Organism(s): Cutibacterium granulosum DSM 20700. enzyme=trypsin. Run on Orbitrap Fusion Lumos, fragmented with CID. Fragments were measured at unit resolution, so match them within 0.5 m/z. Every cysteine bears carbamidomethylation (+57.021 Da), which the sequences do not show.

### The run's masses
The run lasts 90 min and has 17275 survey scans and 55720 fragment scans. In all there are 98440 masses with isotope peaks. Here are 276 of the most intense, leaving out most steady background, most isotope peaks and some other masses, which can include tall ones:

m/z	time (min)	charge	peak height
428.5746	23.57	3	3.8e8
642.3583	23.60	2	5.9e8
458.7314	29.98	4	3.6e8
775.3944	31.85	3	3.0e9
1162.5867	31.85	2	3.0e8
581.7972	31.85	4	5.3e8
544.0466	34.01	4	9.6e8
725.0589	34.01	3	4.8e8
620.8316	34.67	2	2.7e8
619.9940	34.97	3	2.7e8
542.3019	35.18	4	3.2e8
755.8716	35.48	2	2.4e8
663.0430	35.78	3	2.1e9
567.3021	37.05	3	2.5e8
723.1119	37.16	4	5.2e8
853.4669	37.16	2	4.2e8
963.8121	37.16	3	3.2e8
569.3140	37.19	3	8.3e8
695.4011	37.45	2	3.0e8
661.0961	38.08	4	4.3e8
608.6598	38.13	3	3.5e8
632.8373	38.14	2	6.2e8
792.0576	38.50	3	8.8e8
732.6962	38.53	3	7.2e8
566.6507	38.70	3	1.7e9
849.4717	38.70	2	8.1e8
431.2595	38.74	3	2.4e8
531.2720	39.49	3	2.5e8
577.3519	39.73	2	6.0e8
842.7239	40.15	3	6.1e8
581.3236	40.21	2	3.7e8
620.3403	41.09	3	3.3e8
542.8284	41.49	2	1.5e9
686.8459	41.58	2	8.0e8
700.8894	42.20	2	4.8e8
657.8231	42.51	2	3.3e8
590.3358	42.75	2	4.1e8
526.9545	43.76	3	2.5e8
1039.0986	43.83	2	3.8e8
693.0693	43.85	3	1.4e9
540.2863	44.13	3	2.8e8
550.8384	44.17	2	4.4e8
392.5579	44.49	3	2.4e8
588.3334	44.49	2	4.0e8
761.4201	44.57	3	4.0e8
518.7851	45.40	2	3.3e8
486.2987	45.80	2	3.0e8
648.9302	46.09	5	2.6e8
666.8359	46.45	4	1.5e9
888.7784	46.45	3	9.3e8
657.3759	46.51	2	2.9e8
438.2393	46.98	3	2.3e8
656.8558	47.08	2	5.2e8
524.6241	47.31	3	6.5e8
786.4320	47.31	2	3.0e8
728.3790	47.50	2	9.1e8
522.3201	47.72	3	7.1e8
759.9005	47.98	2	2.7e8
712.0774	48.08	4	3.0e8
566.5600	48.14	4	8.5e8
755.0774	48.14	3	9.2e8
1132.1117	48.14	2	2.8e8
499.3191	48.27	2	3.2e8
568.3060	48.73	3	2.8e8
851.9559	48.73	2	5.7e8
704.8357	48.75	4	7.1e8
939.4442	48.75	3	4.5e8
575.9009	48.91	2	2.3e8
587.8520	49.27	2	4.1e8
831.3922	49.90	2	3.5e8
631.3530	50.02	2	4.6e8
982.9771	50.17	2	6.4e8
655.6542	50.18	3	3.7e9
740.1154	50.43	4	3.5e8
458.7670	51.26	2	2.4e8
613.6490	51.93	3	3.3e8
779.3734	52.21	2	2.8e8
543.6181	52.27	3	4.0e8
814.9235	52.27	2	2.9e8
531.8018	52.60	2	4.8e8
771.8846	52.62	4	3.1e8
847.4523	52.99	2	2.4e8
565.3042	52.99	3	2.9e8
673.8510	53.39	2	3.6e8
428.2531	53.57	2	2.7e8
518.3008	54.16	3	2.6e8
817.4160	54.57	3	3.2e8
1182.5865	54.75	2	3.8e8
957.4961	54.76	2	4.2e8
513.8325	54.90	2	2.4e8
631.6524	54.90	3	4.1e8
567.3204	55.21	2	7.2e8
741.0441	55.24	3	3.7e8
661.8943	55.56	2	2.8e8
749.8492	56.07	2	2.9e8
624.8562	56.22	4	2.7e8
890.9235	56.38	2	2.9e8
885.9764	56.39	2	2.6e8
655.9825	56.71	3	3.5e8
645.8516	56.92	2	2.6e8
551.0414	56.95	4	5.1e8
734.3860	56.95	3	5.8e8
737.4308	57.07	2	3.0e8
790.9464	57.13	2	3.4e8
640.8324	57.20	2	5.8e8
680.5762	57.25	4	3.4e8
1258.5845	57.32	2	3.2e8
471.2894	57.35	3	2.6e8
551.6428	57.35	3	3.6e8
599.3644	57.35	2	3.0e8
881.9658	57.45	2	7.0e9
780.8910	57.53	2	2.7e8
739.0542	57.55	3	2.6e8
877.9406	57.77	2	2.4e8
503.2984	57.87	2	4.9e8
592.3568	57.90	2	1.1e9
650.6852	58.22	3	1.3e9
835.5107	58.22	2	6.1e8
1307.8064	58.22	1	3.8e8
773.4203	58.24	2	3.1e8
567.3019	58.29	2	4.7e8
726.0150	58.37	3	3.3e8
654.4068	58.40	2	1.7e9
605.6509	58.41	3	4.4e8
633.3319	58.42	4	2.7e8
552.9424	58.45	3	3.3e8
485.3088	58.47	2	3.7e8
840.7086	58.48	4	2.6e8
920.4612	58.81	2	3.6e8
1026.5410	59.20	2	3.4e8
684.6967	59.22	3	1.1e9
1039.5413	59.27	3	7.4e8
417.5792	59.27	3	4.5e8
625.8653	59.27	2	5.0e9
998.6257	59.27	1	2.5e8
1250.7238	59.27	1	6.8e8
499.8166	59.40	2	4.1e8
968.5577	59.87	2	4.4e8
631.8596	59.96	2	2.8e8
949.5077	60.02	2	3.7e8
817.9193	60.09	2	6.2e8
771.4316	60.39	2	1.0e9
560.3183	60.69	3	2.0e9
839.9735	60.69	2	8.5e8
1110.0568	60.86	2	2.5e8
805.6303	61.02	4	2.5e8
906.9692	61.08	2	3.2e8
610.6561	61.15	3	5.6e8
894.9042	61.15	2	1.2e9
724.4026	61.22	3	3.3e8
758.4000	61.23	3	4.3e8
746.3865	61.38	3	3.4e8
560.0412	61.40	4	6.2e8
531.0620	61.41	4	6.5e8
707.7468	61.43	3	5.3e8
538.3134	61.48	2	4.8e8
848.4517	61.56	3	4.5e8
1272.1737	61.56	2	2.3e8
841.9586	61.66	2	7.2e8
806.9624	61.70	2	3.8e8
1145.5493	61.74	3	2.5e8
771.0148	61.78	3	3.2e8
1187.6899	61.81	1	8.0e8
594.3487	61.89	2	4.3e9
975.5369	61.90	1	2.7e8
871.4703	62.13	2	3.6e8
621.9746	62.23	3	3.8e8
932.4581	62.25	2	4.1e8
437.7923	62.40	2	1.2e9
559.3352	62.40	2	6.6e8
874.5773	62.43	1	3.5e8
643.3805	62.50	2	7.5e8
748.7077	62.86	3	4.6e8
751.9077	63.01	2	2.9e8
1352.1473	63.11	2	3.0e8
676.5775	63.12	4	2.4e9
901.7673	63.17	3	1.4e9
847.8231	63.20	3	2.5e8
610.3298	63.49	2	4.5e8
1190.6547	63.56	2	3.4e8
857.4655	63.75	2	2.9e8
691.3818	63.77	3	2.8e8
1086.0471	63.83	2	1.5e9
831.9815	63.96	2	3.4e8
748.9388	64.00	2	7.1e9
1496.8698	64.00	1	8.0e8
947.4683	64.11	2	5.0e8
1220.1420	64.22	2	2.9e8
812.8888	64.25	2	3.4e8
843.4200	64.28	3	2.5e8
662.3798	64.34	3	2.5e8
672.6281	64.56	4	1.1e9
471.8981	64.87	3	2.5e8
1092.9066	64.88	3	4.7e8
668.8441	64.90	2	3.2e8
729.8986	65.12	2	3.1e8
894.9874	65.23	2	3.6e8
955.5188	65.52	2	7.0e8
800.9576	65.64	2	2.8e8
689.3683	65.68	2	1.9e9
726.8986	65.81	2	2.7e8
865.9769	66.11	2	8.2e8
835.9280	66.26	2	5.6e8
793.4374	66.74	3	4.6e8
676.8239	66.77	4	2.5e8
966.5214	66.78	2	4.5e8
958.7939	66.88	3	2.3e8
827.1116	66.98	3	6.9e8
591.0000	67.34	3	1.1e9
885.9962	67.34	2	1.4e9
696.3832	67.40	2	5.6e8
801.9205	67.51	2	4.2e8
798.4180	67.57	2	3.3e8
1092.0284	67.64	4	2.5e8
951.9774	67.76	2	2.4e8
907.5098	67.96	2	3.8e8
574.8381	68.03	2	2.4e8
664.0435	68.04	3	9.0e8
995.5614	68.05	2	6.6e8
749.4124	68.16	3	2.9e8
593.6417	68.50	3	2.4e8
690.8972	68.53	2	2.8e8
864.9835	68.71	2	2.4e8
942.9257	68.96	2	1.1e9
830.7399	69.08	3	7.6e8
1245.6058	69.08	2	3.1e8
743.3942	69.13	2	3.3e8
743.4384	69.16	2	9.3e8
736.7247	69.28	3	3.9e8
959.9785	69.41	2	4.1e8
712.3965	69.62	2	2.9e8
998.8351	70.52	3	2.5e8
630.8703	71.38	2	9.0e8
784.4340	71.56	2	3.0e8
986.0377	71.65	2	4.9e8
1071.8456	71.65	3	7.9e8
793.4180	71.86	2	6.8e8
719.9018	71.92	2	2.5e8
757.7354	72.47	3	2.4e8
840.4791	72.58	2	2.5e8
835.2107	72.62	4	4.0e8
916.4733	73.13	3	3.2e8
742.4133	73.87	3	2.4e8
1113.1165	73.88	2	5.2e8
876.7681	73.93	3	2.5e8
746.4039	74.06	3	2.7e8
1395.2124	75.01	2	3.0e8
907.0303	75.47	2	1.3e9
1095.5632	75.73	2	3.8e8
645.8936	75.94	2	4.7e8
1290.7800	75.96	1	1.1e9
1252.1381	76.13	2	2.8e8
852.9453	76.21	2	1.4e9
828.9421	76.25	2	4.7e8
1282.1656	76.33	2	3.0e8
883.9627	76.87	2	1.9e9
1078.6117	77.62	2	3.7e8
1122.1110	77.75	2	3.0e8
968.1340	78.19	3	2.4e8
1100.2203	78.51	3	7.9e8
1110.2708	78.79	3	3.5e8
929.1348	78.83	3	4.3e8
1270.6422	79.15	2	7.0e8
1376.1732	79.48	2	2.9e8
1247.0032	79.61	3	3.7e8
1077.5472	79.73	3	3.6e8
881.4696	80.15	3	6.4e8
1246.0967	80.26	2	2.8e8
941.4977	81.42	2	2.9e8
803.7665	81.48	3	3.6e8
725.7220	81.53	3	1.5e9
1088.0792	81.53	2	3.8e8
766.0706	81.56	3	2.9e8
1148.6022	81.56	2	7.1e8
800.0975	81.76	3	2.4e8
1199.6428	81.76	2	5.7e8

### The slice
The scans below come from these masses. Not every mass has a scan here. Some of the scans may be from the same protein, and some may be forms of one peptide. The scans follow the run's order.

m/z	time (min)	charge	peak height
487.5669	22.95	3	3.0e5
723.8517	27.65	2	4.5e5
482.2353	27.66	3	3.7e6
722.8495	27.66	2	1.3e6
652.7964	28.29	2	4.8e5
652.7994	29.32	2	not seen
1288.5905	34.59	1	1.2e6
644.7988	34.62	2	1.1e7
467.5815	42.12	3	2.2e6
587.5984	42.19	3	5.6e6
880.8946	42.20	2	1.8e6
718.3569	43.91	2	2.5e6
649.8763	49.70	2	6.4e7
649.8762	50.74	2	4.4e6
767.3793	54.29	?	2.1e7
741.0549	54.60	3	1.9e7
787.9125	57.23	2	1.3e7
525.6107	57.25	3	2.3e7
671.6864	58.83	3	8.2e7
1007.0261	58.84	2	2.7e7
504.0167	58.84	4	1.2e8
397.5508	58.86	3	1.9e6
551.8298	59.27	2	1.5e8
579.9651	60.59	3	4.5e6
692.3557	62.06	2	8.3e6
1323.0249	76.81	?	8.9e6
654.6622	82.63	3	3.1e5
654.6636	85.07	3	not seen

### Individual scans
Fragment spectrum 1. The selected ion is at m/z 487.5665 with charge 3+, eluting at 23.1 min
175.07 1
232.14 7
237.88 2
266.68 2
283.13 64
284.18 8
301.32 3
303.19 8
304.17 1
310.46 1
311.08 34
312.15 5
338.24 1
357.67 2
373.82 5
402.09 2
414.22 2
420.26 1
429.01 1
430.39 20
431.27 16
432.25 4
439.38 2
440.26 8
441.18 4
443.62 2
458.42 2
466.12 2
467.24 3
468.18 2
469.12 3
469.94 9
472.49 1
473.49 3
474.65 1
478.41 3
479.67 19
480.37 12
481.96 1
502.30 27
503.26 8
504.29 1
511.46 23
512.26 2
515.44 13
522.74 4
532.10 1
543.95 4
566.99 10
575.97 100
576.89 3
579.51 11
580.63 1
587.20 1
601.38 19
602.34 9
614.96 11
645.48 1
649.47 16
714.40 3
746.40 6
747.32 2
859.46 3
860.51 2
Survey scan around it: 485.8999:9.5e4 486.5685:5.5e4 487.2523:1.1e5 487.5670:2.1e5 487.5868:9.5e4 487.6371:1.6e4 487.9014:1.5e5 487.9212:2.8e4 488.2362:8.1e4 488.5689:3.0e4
Proposed sequence: YFEGSM[+15.9949]GAEAVKR (99%)
Fragment assignments:
283.13 a(2)+
303.19 y(2)+
311.08 b(2)+
430.39 b(8)++ or y(8)-H2O++
440.26 b(3)+
502.30 y(10)-H2O++
511.46 y(10)++
566.99 y(11)-H2O++
575.97 y(11)++
579.51 b(11)++
649.47 y(12)++

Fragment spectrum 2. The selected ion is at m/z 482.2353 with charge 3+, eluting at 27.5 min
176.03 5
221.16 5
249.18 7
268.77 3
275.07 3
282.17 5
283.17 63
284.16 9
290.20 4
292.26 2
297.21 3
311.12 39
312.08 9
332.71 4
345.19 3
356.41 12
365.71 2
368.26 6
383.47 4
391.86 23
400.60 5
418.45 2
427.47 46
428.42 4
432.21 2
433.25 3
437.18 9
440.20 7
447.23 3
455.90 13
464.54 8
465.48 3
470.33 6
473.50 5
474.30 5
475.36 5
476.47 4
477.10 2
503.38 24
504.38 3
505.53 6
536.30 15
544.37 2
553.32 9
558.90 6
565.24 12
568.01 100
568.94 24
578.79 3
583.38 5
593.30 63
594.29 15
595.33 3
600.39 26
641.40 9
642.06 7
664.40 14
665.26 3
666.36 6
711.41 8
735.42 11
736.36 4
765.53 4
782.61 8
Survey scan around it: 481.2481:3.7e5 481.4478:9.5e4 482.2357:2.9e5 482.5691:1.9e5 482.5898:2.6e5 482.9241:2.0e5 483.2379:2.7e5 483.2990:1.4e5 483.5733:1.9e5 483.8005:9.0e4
Relative to scan 1, the neutral mass is about 15.99 Da lighter. Recurring here: that scan's b(2)+ and b(3)+. Shifted by that mass, divided by the ion's charge: that scan's y(10)++ to 503.38, y(11)++ to 568.01, y(12)++ to 641.40.
Proposed sequence: YFEGSMGAEAVKR (99%)
Fragment assignments:
283.17 a(2)+
311.12 b(2)+
440.20 b(3)+
503.38 y(10)++
568.01 y(11)++
641.40 y(12)++

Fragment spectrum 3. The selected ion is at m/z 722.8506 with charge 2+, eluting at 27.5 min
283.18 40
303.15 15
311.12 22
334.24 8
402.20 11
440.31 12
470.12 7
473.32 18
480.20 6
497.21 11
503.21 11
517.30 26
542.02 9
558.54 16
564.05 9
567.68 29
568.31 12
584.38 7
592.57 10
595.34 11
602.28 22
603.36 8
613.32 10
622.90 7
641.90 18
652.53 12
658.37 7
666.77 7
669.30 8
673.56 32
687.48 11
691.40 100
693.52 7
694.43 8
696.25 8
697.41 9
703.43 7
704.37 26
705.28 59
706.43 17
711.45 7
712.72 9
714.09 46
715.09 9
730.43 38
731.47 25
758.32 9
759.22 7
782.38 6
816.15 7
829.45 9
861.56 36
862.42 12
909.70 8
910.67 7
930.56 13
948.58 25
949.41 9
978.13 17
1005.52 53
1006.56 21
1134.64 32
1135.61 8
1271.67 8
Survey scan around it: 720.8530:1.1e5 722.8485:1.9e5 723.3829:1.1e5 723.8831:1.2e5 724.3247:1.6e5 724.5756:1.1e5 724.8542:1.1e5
Same neutral mass as scan 2, in a different charge state and at about the same time. Recurring here: that scan's b(2)+, b(3)+ and y(10)++.
Proposed sequence: YFEGSMGAEAVKR (99%)
Fragment assignments:
283.18 a(2)+
303.15 y(2)+
311.12 b(2)+
402.20 y(3)+
440.31 b(3)+
473.32 y(4)+
480.20 b(4)-NH3+
497.21 b(4)+
503.21 y(10)++
602.28 y(5)+
603.36 y(5)+ isotope
673.56 y(6)+
697.41 b(6)-H2O+
714.09 parent-H2O++
730.43 y(7)+
861.56 y(8)+
862.42 y(8)+ isotope
930.56 y(9)-H2O+
948.58 y(9)+
949.41 y(9)+ isotope
1005.52 y(10)+
1006.56 y(10)+ isotope
1134.64 y(11)+
1135.61 y(11)+ isotope

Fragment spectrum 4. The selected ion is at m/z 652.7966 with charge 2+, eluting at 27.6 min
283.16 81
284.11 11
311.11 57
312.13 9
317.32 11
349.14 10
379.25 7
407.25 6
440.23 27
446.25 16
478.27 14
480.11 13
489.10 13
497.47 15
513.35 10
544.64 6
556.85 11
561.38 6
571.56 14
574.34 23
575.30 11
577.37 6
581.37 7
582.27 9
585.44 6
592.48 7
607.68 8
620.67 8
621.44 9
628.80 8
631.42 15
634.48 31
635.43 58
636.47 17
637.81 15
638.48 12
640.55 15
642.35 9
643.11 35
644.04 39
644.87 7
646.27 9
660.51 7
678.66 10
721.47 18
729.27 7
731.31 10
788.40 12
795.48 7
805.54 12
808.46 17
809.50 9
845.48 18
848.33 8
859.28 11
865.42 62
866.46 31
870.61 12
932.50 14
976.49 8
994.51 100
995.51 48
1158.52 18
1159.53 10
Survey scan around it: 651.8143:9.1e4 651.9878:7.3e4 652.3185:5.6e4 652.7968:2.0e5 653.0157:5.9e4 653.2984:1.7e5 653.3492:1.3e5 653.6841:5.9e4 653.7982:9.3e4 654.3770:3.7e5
Compared with scan 1, the neutral mass is about 156.10 Da lighter. Recurring here: scan 1's b(2)+ and b(3)+. Shifted by that mass, divided by the ion's charge: scan 1's y(12)++ to 571.56 (y(11)++ here).
Proposed sequence: YFEGSM[+15.9949]GAEAVK (99%)
Fragment assignments:
283.16 a(2)+
311.11 b(2)+
317.32 y(3)+
440.23 b(3)+
446.25 y(4)+
571.56 y(11)++
574.34 y(6)+
575.30 y(6)+ isotope
644.04 parent-H2O++
721.47 y(7)+
731.31 b(6)+
788.40 b(7)+
808.46 y(8)+
809.50 y(8)+ isotope
859.28 b(8)+
865.42 y(9)+
866.46 y(9)+ isotope
976.49 y(10)-H2O+
994.51 y(10)+
995.51 y(10)+ isotope
1158.52 b(11)+
1159.53 b(11)+ isotope

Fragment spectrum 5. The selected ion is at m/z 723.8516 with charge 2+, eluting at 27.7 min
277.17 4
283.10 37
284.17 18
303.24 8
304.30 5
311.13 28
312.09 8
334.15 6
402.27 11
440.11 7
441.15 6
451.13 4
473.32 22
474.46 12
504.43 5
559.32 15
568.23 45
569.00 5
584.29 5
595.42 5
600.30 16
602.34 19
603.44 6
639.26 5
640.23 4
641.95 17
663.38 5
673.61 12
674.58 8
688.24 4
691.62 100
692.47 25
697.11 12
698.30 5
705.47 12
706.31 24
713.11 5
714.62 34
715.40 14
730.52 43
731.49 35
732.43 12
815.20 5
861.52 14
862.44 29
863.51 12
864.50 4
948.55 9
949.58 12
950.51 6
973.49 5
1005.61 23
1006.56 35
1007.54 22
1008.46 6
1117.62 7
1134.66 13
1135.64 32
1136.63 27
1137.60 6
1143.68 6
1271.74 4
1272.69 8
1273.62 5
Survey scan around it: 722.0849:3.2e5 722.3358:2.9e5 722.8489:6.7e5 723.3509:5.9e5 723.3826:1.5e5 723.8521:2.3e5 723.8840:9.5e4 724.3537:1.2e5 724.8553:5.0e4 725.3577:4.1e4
Proposed sequence: YFEGSMGAEAVKR via the M+2 peak (99%)
Fragment assignments:
283.10 a(2)+
303.24 y(2)+
311.13 b(2)+
402.27 y(3)+
440.11 b(3)+
473.32 y(4)+
568.23 y(11)++
584.29 b(5)+
602.34 y(5)+
603.44 y(5)+ isotope
673.61 y(6)+
730.52 y(7)+
861.52 y(8)+
948.55 y(9)+
1005.61 y(10)+
1117.62 y(11)-NH3+
1134.66 y(11)+

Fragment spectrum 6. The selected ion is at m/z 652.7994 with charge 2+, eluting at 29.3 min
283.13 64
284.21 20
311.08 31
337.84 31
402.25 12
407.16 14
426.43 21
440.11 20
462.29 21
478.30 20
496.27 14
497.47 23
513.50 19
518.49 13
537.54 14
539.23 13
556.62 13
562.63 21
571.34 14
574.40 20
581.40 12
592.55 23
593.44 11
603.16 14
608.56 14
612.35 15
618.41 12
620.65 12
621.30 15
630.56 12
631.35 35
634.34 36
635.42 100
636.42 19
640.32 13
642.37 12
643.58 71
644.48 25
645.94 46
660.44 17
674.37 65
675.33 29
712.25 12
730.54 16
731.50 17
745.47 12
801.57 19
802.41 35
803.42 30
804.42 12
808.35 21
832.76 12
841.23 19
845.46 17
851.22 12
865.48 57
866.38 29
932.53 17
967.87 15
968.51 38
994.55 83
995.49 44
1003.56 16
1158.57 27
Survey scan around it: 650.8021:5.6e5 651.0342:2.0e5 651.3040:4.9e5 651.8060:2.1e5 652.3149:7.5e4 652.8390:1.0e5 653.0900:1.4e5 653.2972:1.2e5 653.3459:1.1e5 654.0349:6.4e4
The same precursor as scan 4, but 2 min later. The peaks in common include scan 4's b(3)+, b(6)+, b(11)+, y(6)+, y(8)+, y(9)+, y(10)+ and y(11)++.
Proposed sequence: YFEGSM[+15.9949]GAEAVK (98%)
Fragment assignments:
283.13 a(2)+
311.08 b(2)+
440.11 b(3)+
571.34 y(11)++
574.40 y(6)+
643.58 parent-H2O++
731.50 b(6)+
808.35 y(8)+
865.48 y(9)+
866.38 y(9)+ isotope
994.55 y(10)+
995.49 y(10)+ isotope
1158.57 b(11)+

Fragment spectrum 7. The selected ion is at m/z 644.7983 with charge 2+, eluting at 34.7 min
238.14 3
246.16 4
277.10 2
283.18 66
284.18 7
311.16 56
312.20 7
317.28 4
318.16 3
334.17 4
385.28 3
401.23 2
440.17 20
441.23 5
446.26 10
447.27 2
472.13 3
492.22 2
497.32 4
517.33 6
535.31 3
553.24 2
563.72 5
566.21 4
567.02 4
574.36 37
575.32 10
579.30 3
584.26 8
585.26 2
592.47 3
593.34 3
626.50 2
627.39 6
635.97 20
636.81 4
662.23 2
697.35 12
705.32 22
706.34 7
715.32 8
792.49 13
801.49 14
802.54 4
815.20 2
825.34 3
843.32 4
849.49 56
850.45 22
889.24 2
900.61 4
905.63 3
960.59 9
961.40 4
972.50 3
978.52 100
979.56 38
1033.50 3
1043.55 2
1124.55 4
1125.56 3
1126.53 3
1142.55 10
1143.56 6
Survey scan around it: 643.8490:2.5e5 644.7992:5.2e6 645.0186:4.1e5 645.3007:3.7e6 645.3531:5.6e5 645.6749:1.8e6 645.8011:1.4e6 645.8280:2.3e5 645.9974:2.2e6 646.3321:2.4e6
Against scan 4, the neutral mass is about 16.00 Da lighter. Recurring here: scan 4's b(2)+, b(3)+, y(3)+, y(4)+ and y(6)+. Shifted by that mass: that scan's b(6)+ to 715.32, b(8)+ to 843.32, b(11)+ to 1142.55, y(7)+ to 705.32, y(8)+ to 792.49.
Proposed sequence: YFEGSMGAEAVK (99%)
Fragment assignments:
246.16 y(2)+
283.18 a(2)+
311.16 b(2)+
317.28 y(3)+
440.17 b(3)+
441.23 b(3)+ isotope
446.26 y(4)+
447.27 y(4)+ isotope
497.32 b(4)+
517.33 y(5)+
566.21 b(5)-H2O+
574.36 y(6)+
575.32 y(6)+ isotope
584.26 b(5)+
585.26 b(5)+ isotope
635.97 parent-H2O++
697.35 b(6)-H2O+
705.32 y(7)+
706.34 y(7)+ isotope
715.32 b(6)+
792.49 y(8)+
825.34 b(8)-H2O+
843.32 b(8)+
849.49 y(9)+
850.45 y(9)+ isotope
972.50 b(9)+
978.52 y(10)+
979.56 y(10)+ isotope
1043.55 b(10)+
1124.55 b(11)-H2O+
1142.55 b(11)+
1143.56 b(11)+ isotope

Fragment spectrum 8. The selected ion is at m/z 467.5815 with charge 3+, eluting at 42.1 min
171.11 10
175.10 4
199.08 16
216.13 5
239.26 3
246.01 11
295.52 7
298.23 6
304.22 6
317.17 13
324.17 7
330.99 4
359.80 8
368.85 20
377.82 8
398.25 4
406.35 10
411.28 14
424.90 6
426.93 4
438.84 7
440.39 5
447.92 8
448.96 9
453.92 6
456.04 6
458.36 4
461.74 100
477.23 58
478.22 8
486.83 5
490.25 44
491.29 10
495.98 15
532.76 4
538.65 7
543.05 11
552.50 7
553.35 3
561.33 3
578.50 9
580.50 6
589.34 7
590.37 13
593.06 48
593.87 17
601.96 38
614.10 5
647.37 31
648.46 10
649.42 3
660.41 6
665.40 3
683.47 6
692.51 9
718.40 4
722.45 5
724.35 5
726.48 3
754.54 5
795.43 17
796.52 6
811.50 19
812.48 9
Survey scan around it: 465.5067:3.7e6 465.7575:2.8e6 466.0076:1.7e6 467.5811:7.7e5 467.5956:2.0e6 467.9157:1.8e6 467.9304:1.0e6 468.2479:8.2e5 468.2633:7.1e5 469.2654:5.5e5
Proposed sequence: QIDRLDAVWER (95%)
Fragment assignments:
175.10 y(1)+
304.22 y(2)+
461.74 parent-H2O+++
490.25 y(3)+
491.29 y(3)+ isotope
580.50 y(9)++
589.34 y(4)+
660.41 y(5)+

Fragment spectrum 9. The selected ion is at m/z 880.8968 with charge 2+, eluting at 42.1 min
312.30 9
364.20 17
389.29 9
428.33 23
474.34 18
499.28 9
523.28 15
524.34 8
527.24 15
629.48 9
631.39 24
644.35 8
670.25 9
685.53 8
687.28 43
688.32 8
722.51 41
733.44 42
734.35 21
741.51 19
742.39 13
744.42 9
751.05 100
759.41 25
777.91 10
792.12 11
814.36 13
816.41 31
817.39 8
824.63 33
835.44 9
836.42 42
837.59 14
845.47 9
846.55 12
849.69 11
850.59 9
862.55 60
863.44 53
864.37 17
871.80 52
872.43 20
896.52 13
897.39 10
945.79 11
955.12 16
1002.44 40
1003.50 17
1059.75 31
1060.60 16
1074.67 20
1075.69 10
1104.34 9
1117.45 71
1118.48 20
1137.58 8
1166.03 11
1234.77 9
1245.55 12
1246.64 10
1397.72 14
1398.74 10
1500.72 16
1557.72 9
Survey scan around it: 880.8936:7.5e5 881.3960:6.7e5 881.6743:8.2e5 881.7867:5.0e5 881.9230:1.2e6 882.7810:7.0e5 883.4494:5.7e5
Proposed sequence: IFGPTKDWECYCGK (99%)
Fragment assignments:
364.20 y(3)+
527.24 y(4)+
644.35 b(6)+
670.25 y(5)-NH3+
687.28 y(5)+
688.32 y(5)+ isotope
722.51 y(11)++
741.51 b(7)-H2O+
751.05 y(12)++
759.41 b(7)+
816.41 y(6)+
817.39 y(6)+ isotope
824.63 y(13)++
871.80 parent-H2O++
1002.44 y(7)+
1003.50 y(7)+ isotope
1074.67 b(9)+
1075.69 b(9)+ isotope
1117.45 y(8)+
1118.48 y(8)+ isotope
1245.55 y(9)+
1246.64 y(9)+ isotope
1397.72 b(11)+
1398.74 b(11)+ isotope
1500.72 y(12)+
1557.72 b(12)+

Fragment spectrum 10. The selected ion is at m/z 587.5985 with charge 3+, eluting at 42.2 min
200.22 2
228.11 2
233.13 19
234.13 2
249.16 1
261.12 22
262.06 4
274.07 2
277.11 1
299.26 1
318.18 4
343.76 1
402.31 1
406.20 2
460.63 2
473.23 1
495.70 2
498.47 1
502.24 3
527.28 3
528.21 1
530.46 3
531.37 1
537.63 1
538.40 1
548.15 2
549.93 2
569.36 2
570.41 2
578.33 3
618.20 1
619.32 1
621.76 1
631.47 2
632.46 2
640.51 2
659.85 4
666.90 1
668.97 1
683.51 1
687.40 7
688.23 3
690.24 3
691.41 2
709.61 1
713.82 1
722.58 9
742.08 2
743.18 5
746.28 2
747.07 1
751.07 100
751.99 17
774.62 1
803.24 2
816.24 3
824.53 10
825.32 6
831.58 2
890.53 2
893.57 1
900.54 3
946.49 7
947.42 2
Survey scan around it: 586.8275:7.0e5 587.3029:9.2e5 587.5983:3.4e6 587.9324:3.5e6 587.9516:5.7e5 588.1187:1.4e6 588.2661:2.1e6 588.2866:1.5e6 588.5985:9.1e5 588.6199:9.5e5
The same neutral mass as scan 9, at another charge and at about the same time. The peaks in common include that scan's y(4)+, y(5)+, y(6)+, y(11)++, y(12)++ and y(13)++.
Proposed sequence: IFGPTKDWECYCGK (90%)
Fragment assignments:
233.13 a(2)+
261.12 b(2)+
318.18 b(3)+
527.28 y(4)+
528.21 y(4)+ isotope
687.40 y(5)+
688.23 y(5)+ isotope
722.58 y(11)++
751.07 y(12)++
816.24 y(6)+
824.53 y(13)++

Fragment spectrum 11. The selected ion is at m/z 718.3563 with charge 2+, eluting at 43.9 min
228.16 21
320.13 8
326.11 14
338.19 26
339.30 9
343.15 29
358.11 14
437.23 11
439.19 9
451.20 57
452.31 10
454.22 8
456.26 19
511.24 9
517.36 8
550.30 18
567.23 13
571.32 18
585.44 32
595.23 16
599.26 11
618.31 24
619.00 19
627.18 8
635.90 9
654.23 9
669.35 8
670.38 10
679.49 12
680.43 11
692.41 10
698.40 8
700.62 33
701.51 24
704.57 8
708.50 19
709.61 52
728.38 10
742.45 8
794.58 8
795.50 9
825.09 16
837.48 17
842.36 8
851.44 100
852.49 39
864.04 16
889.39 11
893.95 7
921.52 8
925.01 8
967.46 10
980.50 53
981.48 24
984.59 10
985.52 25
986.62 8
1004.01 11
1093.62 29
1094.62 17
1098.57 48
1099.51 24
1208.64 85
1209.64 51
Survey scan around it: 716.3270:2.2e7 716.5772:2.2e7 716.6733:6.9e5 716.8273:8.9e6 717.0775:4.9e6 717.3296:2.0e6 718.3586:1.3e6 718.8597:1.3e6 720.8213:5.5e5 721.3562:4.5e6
Proposed sequence: VQDLEGDEVLYR (99%)
Fragment assignments:
228.16 b(2)+
320.13 y(2)-H2O+
326.11 b(3)-NH3+
338.19 y(2)+
343.15 b(3)+
439.19 b(4)-NH3+
451.20 y(3)+
452.31 y(3)+ isotope
456.26 b(4)+
550.30 y(4)+
567.23 b(5)-H2O+
585.44 b(5)+
679.49 y(5)+
709.61 parent-H2O++
851.44 y(7)+
852.49 y(7)+ isotope
967.46 b(9)-H2O+
980.50 y(8)+
981.48 y(8)+ isotope
985.52 b(9)+
986.62 b(9)+ isotope
1093.62 y(9)+
1094.62 y(9)+ isotope
1098.57 b(10)+
1099.51 b(10)+ isotope
1208.64 y(10)+
1209.64 y(10)+ isotope

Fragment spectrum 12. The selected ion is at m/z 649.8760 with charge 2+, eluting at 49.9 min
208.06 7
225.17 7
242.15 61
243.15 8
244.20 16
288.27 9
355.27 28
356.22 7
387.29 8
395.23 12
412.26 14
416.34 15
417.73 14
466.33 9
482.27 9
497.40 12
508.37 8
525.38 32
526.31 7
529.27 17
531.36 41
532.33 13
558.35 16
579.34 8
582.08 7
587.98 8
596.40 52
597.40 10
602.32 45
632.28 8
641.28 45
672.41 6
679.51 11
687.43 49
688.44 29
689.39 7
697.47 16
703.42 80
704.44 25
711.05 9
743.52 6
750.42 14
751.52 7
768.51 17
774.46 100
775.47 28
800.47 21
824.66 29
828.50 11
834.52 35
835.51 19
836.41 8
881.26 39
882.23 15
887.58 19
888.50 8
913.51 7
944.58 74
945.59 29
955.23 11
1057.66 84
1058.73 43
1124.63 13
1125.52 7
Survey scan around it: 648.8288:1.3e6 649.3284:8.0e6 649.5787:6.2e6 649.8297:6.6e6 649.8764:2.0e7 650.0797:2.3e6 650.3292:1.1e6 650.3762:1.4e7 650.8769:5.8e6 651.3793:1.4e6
Proposed sequence: LQIGLATADQIR (99%)
Fragment assignments:
225.17 b(2)-NH3+
242.15 b(2)+
288.27 y(2)+
355.27 b(3)+
356.22 b(3)+ isotope
395.23 b(4)-NH3+
412.26 b(4)+
416.34 y(3)+
497.40 a(5)+
508.37 b(5)-NH3+
525.38 b(5)+
526.31 b(5)+ isotope
529.27 y(10)++
531.36 y(4)+
532.33 y(4)+ isotope
579.34 b(6)-NH3+
596.40 b(6)+
597.40 b(6)+ isotope
602.32 y(5)+
641.28 parent-H2O++
679.51 b(7)-H2O+
697.47 b(7)+
703.42 y(6)+
704.44 y(6)+ isotope
750.42 b(8)-H2O+
768.51 b(8)+
774.46 y(7)+
775.47 y(7)+ isotope
887.58 y(8)+
888.50 y(8)+ isotope
944.58 y(9)+
945.59 y(9)+ isotope
1057.66 y(10)+
1058.73 y(10)+ isotope
1124.63 b(11)+
1125.52 b(11)+ isotope

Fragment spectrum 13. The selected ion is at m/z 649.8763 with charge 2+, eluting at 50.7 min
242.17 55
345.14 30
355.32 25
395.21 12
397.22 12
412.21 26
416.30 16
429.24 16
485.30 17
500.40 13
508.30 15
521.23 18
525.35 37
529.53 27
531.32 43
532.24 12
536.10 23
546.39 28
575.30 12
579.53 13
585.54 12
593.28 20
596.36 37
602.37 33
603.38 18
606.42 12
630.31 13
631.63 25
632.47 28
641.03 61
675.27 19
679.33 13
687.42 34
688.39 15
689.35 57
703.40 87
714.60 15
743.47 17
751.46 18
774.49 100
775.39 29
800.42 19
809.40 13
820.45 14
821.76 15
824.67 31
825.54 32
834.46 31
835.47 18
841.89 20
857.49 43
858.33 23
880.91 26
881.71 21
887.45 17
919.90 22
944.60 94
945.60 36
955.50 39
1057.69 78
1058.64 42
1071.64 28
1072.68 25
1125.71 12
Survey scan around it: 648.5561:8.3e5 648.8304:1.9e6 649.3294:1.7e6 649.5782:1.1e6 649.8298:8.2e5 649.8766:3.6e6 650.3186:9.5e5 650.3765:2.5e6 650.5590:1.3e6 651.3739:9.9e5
The same precursor as scan 12. Shared peaks include scan 12's y(4)+, y(5)+, y(6)+, y(7)+, y(8)+, y(9)+, y(10)+ and y(10)++.
Proposed sequence: LQIGLATADQIR (99%)
Fragment assignments:
242.17 b(2)+
355.32 b(3)+
395.21 b(4)-NH3+
412.21 b(4)+
416.30 y(3)+
508.30 b(5)-NH3+
525.35 b(5)+
529.53 y(10)++
531.32 y(4)+
532.24 y(4)+ isotope
596.36 b(6)+
602.37 y(5)+
641.03 parent-H2O++
703.40 y(6)+
751.46 b(8)-NH3+
774.49 y(7)+
775.39 y(7)+ isotope
887.45 y(8)+
944.60 y(9)+
945.60 y(9)+ isotope
1057.69 y(10)+
1058.64 y(10)+ isotope

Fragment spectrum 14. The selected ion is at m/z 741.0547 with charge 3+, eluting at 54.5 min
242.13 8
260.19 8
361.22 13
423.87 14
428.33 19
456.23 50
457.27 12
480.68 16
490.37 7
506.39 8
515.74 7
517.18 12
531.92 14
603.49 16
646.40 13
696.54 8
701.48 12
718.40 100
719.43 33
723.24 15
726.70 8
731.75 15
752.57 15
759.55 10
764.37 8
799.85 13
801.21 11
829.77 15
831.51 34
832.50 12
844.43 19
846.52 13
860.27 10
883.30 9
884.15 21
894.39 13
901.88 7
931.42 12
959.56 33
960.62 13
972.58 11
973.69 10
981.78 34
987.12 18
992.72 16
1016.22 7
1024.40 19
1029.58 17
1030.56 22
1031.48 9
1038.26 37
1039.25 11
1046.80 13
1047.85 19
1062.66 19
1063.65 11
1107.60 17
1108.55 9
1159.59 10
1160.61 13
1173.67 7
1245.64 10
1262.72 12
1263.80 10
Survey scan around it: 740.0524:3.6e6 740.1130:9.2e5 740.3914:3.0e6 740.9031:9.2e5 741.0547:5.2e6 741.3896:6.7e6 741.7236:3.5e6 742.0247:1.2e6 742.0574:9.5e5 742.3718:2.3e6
Proposed sequence: RLADFDLQAESESLRETIK (99%)
Fragment assignments:
260.19 y(2)+
361.22 y(3)+
423.87 y(7)++
428.33 a(4)+
456.23 b(4)+
457.27 b(4)+ isotope
490.37 y(4)+
515.74 b(9)++
531.92 y(9)++
603.49 b(5)+
646.40 y(5)+
718.40 b(6)+
719.43 b(6)+ isotope
731.75 b(13)++
752.57 y(13)++
759.55 y(6)+
831.51 b(7)+
832.50 b(7)+ isotope
846.52 y(7)+
959.56 b(8)+
960.62 b(8)+ isotope
972.58 b(17)-H2O++
981.78 b(17)++
1030.56 b(9)+
1031.48 b(9)+ isotope
1038.26 b(18)++
1062.66 y(9)+
1063.65 y(9)+ isotope
1159.59 b(10)+
1173.67 y(10)-H2O+
1245.64 y(11)-NH3+
1262.72 y(11)+
1263.80 y(11)+ isotope

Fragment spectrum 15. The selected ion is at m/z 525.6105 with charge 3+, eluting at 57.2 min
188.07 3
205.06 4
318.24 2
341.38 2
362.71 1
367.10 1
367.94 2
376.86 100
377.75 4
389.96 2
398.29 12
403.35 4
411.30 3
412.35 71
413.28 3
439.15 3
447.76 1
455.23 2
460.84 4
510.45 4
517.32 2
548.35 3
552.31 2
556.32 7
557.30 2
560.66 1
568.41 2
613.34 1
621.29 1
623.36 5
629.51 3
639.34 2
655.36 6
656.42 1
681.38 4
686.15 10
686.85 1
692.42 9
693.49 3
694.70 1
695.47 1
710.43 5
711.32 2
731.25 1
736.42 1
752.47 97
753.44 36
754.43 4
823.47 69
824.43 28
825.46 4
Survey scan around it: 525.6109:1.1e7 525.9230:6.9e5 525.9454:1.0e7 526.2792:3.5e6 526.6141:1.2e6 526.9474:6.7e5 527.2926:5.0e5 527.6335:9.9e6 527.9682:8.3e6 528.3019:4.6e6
Proposed sequence: MGHIELAAPVTHIW (99%)
Fragment assignments:
205.06 y(1)+
376.86 b(7)++
412.35 b(8)++ or y(7)++
439.15 b(4)+
455.23 y(3)+
460.84 b(9)++
510.45 b(10)++
556.32 y(4)+
557.30 y(4)+ isotope
568.41 b(5)+
629.51 b(12)++
655.36 y(5)+
656.42 y(5)+ isotope
681.38 b(6)+
686.15 b(13)++
752.47 y(6)+
753.44 y(6)+ isotope
823.47 y(7)+ or b(8)+

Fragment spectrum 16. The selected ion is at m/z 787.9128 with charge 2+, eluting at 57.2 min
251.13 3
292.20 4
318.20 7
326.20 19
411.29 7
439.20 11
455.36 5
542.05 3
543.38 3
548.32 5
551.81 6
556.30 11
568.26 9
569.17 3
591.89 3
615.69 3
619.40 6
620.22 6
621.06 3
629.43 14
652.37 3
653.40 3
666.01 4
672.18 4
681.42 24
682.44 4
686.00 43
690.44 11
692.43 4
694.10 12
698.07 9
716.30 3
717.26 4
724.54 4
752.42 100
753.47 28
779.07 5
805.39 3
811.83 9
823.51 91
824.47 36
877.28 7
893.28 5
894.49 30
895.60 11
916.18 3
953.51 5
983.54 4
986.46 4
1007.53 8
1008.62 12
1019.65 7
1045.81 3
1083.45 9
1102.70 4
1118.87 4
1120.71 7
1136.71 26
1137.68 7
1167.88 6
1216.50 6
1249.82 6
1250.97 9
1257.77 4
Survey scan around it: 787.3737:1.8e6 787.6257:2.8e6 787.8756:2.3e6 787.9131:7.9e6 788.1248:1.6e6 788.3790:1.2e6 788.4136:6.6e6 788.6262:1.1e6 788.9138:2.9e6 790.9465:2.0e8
The same neutral mass as scan 15, in a different charge state and at about the same time. Shared peaks include scan 15's b(4)+, b(5)+, b(6)+, b(12)++, b(13)++, y(3)+ and y(4)+.
Proposed sequence: MGHIELAAPVTHIW (99%)
Fragment assignments:
318.20 y(2)+
326.20 b(3)+
411.29 a(4)+
439.20 b(4)+
455.36 y(3)+
556.30 y(4)+
568.26 b(5)+
569.17 b(5)+ isotope
629.43 b(12)++
681.42 b(6)+
682.44 b(6)+ isotope
686.00 b(13)++
694.10 y(12)++
752.42 y(6)+ or b(7)+
779.07 parent-H2O++
823.51 y(7)+
824.47 y(7)+ isotope
894.49 y(8)+
895.60 y(8)+ isotope
1007.53 y(9)+
1019.65 b(10)+
1102.70 b(11)-H2O+
1120.71 b(11)+
1136.71 y(10)+
1137.68 y(10)+ isotope
1249.82 y(11)+
1257.77 b(12)+

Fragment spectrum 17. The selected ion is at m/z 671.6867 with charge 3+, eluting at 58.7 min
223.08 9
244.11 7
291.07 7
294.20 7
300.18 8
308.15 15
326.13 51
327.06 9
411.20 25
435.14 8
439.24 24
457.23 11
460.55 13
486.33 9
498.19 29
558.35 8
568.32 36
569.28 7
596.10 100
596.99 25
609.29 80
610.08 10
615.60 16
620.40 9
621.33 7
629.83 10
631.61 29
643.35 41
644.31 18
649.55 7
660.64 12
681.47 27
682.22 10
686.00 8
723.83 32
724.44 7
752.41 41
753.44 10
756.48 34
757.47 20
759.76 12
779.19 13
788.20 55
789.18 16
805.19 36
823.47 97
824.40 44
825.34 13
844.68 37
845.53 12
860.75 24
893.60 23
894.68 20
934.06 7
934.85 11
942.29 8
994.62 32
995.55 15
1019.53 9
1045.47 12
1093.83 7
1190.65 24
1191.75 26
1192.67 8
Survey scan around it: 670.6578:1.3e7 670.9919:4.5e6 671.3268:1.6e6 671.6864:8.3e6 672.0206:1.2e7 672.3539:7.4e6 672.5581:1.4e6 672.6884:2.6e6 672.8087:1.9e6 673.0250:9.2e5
Relative to scan 16, the neutral mass is about 438.23 Da heavier. Recurring here: scan 16's b(3)+, b(5)+, b(6)+, b(10)+ and b(13)++. Shifted by that mass: that scan's y(2)+ to 756.48 (y(5)+ here), y(3)+ to 893.60 (y(6)+ here), y(4)+ to 994.62 (y(7)+ here).
Proposed sequence: MGHIELAAPVTHIWYFK (99%)
Fragment assignments:
294.20 y(2)+
308.15 b(3)-H2O+
326.13 b(3)+
439.24 b(4)+ or y(3)-H2O+
457.23 y(3)+
568.32 b(5)+
569.28 b(5)+ isotope
596.10 y(9)++
609.29 y(15)+++
620.40 b(12)-H2O++
631.61 y(10)++
643.35 y(4)+
644.31 y(4)+ isotope
681.47 b(6)+
686.00 b(13)++
723.83 y(12)++
724.44 a(7)+
752.41 b(7)+
753.44 b(7)+ isotope
756.48 y(5)+
757.47 y(5)+ isotope
779.19 b(14)++ or y(13)-H2O++
788.20 y(13)++
823.47 b(8)+
824.40 b(8)+ isotope
844.68 y(14)++
860.75 b(15)++
893.60 y(6)+
934.06 b(16)++
994.62 y(7)+
995.55 y(7)+ isotope
1019.53 b(10)+
1093.83 y(8)+
1190.65 y(9)+

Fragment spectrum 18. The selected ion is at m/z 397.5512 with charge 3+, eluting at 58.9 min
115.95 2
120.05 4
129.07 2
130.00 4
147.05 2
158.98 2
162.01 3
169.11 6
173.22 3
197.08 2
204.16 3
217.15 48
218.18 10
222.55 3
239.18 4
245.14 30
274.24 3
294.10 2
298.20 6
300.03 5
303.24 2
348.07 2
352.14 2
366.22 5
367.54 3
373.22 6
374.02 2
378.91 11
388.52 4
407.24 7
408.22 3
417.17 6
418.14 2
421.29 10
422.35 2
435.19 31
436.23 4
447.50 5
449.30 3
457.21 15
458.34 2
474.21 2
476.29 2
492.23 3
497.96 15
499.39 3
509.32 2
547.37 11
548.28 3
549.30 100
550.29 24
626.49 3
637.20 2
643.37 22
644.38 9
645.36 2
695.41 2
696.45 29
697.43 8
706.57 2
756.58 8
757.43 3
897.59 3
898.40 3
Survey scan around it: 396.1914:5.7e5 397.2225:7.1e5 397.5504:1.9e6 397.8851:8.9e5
Relative to scan 17, the neutral mass is about 822.41 Da lighter. The two peak together, so the shorter may have broken off the longer in the ion source. Shared peaks include scan 17's y(3)+, y(4)+ and y(5)+. Moved by the same mass, divided by the ion's charge: scan 17's b(10)+ to 197.08 (b(2)+ here), b(15)++ to 449.30 (b(7)++ here).
Proposed sequence: PVTHIWYFK (99%)
Fragment assignments:
120.05 F immonium
169.11 a(2)+
197.08 b(2)+
298.20 b(3)+
378.91 y(5)++
435.19 b(4)+
436.23 b(4)+ isotope
447.50 y(6)++
449.30 b(7)++
457.21 y(3)+
458.34 y(3)+ isotope
497.96 y(7)++
547.37 y(8)++
643.37 y(4)+
644.38 y(4)+ isotope
756.58 y(5)+
757.43 y(5)+ isotope
897.59 b(7)+

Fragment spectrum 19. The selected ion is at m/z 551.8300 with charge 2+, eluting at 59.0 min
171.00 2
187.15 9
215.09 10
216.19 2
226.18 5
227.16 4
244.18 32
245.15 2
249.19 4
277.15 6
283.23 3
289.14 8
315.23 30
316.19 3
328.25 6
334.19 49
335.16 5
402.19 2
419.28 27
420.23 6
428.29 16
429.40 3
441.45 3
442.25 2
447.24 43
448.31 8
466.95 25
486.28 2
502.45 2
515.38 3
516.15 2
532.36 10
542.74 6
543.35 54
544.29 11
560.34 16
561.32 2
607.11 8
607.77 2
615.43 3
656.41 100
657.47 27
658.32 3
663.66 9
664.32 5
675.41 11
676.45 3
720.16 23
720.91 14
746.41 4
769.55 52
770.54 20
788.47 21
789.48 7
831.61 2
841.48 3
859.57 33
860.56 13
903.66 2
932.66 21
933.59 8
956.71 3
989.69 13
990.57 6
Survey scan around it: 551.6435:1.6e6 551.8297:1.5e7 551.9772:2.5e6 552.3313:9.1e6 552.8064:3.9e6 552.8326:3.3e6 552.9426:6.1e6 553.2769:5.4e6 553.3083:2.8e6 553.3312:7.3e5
Proposed sequence: LGYLLDIAPK (99%)
Fragment assignments:
171.00 b(2)+
226.18 y(2)-H2O+
244.18 y(2)+
315.23 y(3)+
334.19 b(3)+
419.28 a(4)+
428.29 y(4)+
447.24 b(4)+
448.31 b(4)+ isotope
466.95 y(8)++
532.36 a(5)+
543.35 y(5)+
544.29 y(5)+ isotope
560.34 b(5)+
561.32 b(5)+ isotope
656.41 y(6)+
657.47 y(6)+ isotope
675.41 b(6)+
676.45 b(6)+ isotope
769.55 y(7)+
770.54 y(7)+ isotope
788.47 b(7)+
789.48 b(7)+ isotope
841.48 b(8)-H2O+
859.57 b(8)+
860.56 b(8)+ isotope
932.66 y(8)+
933.59 y(8)+ isotope
956.71 b(9)+
989.69 y(9)+
990.57 y(9)+ isotope

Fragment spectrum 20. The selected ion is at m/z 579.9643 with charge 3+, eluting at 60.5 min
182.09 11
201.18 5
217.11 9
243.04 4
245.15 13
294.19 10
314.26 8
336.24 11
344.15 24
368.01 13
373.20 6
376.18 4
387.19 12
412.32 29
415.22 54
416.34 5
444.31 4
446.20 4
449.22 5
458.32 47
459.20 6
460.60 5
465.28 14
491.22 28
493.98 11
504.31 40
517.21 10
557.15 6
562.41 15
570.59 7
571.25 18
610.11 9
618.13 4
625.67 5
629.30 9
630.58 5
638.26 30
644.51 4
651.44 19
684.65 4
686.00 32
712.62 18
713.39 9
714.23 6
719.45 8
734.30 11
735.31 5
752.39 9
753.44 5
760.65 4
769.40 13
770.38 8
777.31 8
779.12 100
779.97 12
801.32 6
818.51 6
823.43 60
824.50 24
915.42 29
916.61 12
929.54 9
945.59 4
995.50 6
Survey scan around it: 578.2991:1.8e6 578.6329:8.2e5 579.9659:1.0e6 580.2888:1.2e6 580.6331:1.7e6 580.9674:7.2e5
Against scan 16, the neutral mass is about 163.06 Da heavier. Shared peaks include scan 16's b(12)++ and b(13)++. Shifted by that mass: that scan's y(3)+ to 618.13 (y(4)+ here), y(4)+ to 719.45 (y(5)+ here).
Proposed sequence: MGHIELAAPVTHIWY (99%)
Fragment assignments:
182.09 y(1)+
368.01 y(2)+
412.32 b(8)++
449.22 y(7)-H2O++
458.32 y(7)++
460.60 b(9)++
493.98 y(8)++
618.13 y(4)+
629.30 b(12)++
686.00 b(13)++
719.45 y(5)+
734.30 b(7)-H2O+
735.31 b(7)-H2O+ isotope
752.39 b(7)+
753.44 b(7)+ isotope
779.12 b(14)++
818.51 y(6)+
823.43 b(8)+
824.50 b(8)+ isotope
915.42 y(7)+
916.61 y(7)+ isotope

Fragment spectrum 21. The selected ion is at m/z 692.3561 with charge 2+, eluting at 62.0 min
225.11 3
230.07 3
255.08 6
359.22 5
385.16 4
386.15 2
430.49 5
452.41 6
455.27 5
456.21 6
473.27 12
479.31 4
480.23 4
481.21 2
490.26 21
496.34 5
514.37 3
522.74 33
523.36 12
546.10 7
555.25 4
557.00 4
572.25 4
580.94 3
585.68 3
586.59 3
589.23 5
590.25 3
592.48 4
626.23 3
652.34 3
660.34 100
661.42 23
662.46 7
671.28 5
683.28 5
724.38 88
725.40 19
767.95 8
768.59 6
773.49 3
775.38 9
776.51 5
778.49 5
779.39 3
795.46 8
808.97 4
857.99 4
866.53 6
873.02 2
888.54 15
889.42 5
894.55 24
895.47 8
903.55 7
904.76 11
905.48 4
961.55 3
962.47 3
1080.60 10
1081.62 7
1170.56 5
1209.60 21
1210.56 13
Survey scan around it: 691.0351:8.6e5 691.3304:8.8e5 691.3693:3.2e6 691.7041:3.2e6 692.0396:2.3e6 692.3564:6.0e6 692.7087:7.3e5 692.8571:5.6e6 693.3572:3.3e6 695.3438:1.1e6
Compared with scan 8, this peptide measures about 17.03 Da lighter. Recurring here: that scan's y(3)+, y(4)+ and y(5)+.
Proposed sequence: [-17.0265]-QIDRLDAVWER (99%)
Fragment assignments:
225.11 b(2)+
473.27 y(3)-NH3+
479.31 b(4)-NH3+
490.26 y(3)+
496.34 b(4)+
522.74 y(8)++
589.23 y(4)+
590.25 y(4)+ isotope
660.34 y(5)+
661.42 y(5)+ isotope
724.38 b(6)+
725.40 b(6)+ isotope
775.38 y(6)+
776.51 y(6)+ isotope
795.46 b(7)+
866.53 a(8)+
888.54 y(7)+
889.42 y(7)+ isotope
894.55 b(8)+
895.47 b(8)+ isotope
1080.60 b(9)+
1081.62 b(9)+ isotope
1209.60 b(10)+
1210.56 b(10)+ isotope

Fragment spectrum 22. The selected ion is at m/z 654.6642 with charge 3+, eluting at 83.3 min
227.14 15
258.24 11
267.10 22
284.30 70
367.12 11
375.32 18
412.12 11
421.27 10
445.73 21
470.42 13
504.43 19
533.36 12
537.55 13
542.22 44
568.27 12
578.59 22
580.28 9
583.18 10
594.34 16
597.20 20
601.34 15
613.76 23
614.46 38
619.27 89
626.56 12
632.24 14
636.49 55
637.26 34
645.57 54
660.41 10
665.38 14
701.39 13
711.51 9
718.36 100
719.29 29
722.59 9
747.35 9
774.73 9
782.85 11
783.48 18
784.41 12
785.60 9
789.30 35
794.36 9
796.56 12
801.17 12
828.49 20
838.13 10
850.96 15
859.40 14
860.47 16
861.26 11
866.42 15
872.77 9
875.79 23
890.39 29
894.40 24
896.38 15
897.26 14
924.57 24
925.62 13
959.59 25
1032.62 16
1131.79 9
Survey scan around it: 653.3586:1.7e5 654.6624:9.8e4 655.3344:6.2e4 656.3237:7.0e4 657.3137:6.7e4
Proposed sequence: VIYFAAYMITAVDEEAR (99%)
Fragment assignments:
375.32 y(3)+
445.73 y(8)++
504.43 y(4)+
568.27 y(10)++
594.34 b(5)+
601.34 y(5)-H2O+
619.27 y(5)+
665.38 b(6)+
701.39 y(6)-NH3+
718.36 y(6)+
719.29 y(6)+ isotope
789.30 y(7)+
794.36 b(14)++ or y(14)++
828.49 b(7)+
875.79 y(15)++
890.39 y(8)+
894.40 b(16)++
959.59 b(8)+

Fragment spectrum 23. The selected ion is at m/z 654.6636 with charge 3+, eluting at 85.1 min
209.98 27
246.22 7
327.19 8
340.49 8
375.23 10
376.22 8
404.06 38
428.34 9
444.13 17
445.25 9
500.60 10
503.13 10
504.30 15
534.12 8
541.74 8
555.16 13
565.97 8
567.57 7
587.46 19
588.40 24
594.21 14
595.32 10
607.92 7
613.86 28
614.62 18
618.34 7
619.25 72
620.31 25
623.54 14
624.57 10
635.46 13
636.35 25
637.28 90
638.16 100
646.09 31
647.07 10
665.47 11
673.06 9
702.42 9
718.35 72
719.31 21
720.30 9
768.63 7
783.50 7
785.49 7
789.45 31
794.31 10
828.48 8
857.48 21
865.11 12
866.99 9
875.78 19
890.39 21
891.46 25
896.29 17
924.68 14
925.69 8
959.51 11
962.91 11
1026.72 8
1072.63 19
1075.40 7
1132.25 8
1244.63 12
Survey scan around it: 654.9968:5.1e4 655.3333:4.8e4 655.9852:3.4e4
Same precursor as scan 22, but 2 min later. The peaks in common include scan 22's b(8)+, y(3)+, y(4)+, y(5)+, y(6)+, y(7)+, y(8)+ and y(15)++.
Proposed sequence: VIYFAAYMITAVDEEAR (99%)
Fragment assignments:
246.22 y(2)+
375.23 y(3)+
504.30 y(4)+
587.46 b(10)++
594.21 b(5)+
613.86 b(11)-H2O++
619.25 y(5)+
620.31 y(5)+ isotope
637.28 a(6)+
665.47 b(6)+
718.35 y(6)+
719.31 y(6)+ isotope
789.45 y(7)+
794.31 b(14)++ or y(14)++
828.48 b(7)+
875.78 y(15)++
890.39 y(8)+
959.51 b(8)+
1072.63 b(9)+
1244.63 b(11)+

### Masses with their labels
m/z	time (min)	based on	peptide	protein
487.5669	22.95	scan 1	YFEGSM[+15.9949]GAEAVKR	rpoC
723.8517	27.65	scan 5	YFEGSMGAEAVKR via the M+2 peak	rpoC
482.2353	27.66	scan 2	YFEGSMGAEAVKR	rpoC
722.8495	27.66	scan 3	YFEGSMGAEAVKR	rpoC
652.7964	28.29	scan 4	YFEGSM[+15.9949]GAEAVK	rpoC
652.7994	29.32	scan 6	YFEGSM[+15.9949]GAEAVK	rpoC
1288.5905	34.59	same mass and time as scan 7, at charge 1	YFEGSMGAEAVK	rpoC
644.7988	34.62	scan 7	YFEGSMGAEAVK	rpoC
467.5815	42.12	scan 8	QIDRLDAVWER	rpoC
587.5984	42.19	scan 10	IFGPTKDWECYCGK	rpoC
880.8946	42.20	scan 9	IFGPTKDWECYCGK	rpoC
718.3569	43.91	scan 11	VQDLEGDEVLYR	rpoC
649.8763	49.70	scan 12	LQIGLATADQIR	rpoC
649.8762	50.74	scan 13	LQIGLATADQIR	rpoC
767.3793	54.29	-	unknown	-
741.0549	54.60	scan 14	RLADFDLQAESESLRETIK	rpoC
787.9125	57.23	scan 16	MGHIELAAPVTHIW	rpoC
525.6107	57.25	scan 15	MGHIELAAPVTHIW	rpoC
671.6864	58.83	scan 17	MGHIELAAPVTHIWYFK	rpoC
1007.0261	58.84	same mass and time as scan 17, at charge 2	MGHIELAAPVTHIWYFK	rpoC
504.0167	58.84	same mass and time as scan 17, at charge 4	MGHIELAAPVTHIWYFK	rpoC
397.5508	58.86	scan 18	PVTHIWYFK	rpoC
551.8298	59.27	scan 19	LGYLLDIAPK	rpoC
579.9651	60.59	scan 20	MGHIELAAPVTHIWY	rpoC
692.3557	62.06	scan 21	[-17.0265]-QIDRLDAVWER	rpoC
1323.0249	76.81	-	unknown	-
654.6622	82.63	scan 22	VIYFAAYMITAVDEEAR	rpoC
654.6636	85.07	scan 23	VIYFAAYMITAVDEEAR	rpoC

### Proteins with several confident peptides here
- Scans 1, 2, 3, 4, 5, 6, 7, 8, 9, 10, 11, 12, 13, 14, 15, 16, 17, 18, 19, 20, 21, 22 and 23: 13 peptides of DNA-directed RNA polymerase subunit beta' (rpoC, A0A9X5LVD1). These scans cover residues 10-21, 51-64, 92-108, 114-123, 128-144, 215-225, 231-242 and 251-282 of its 1293 residues.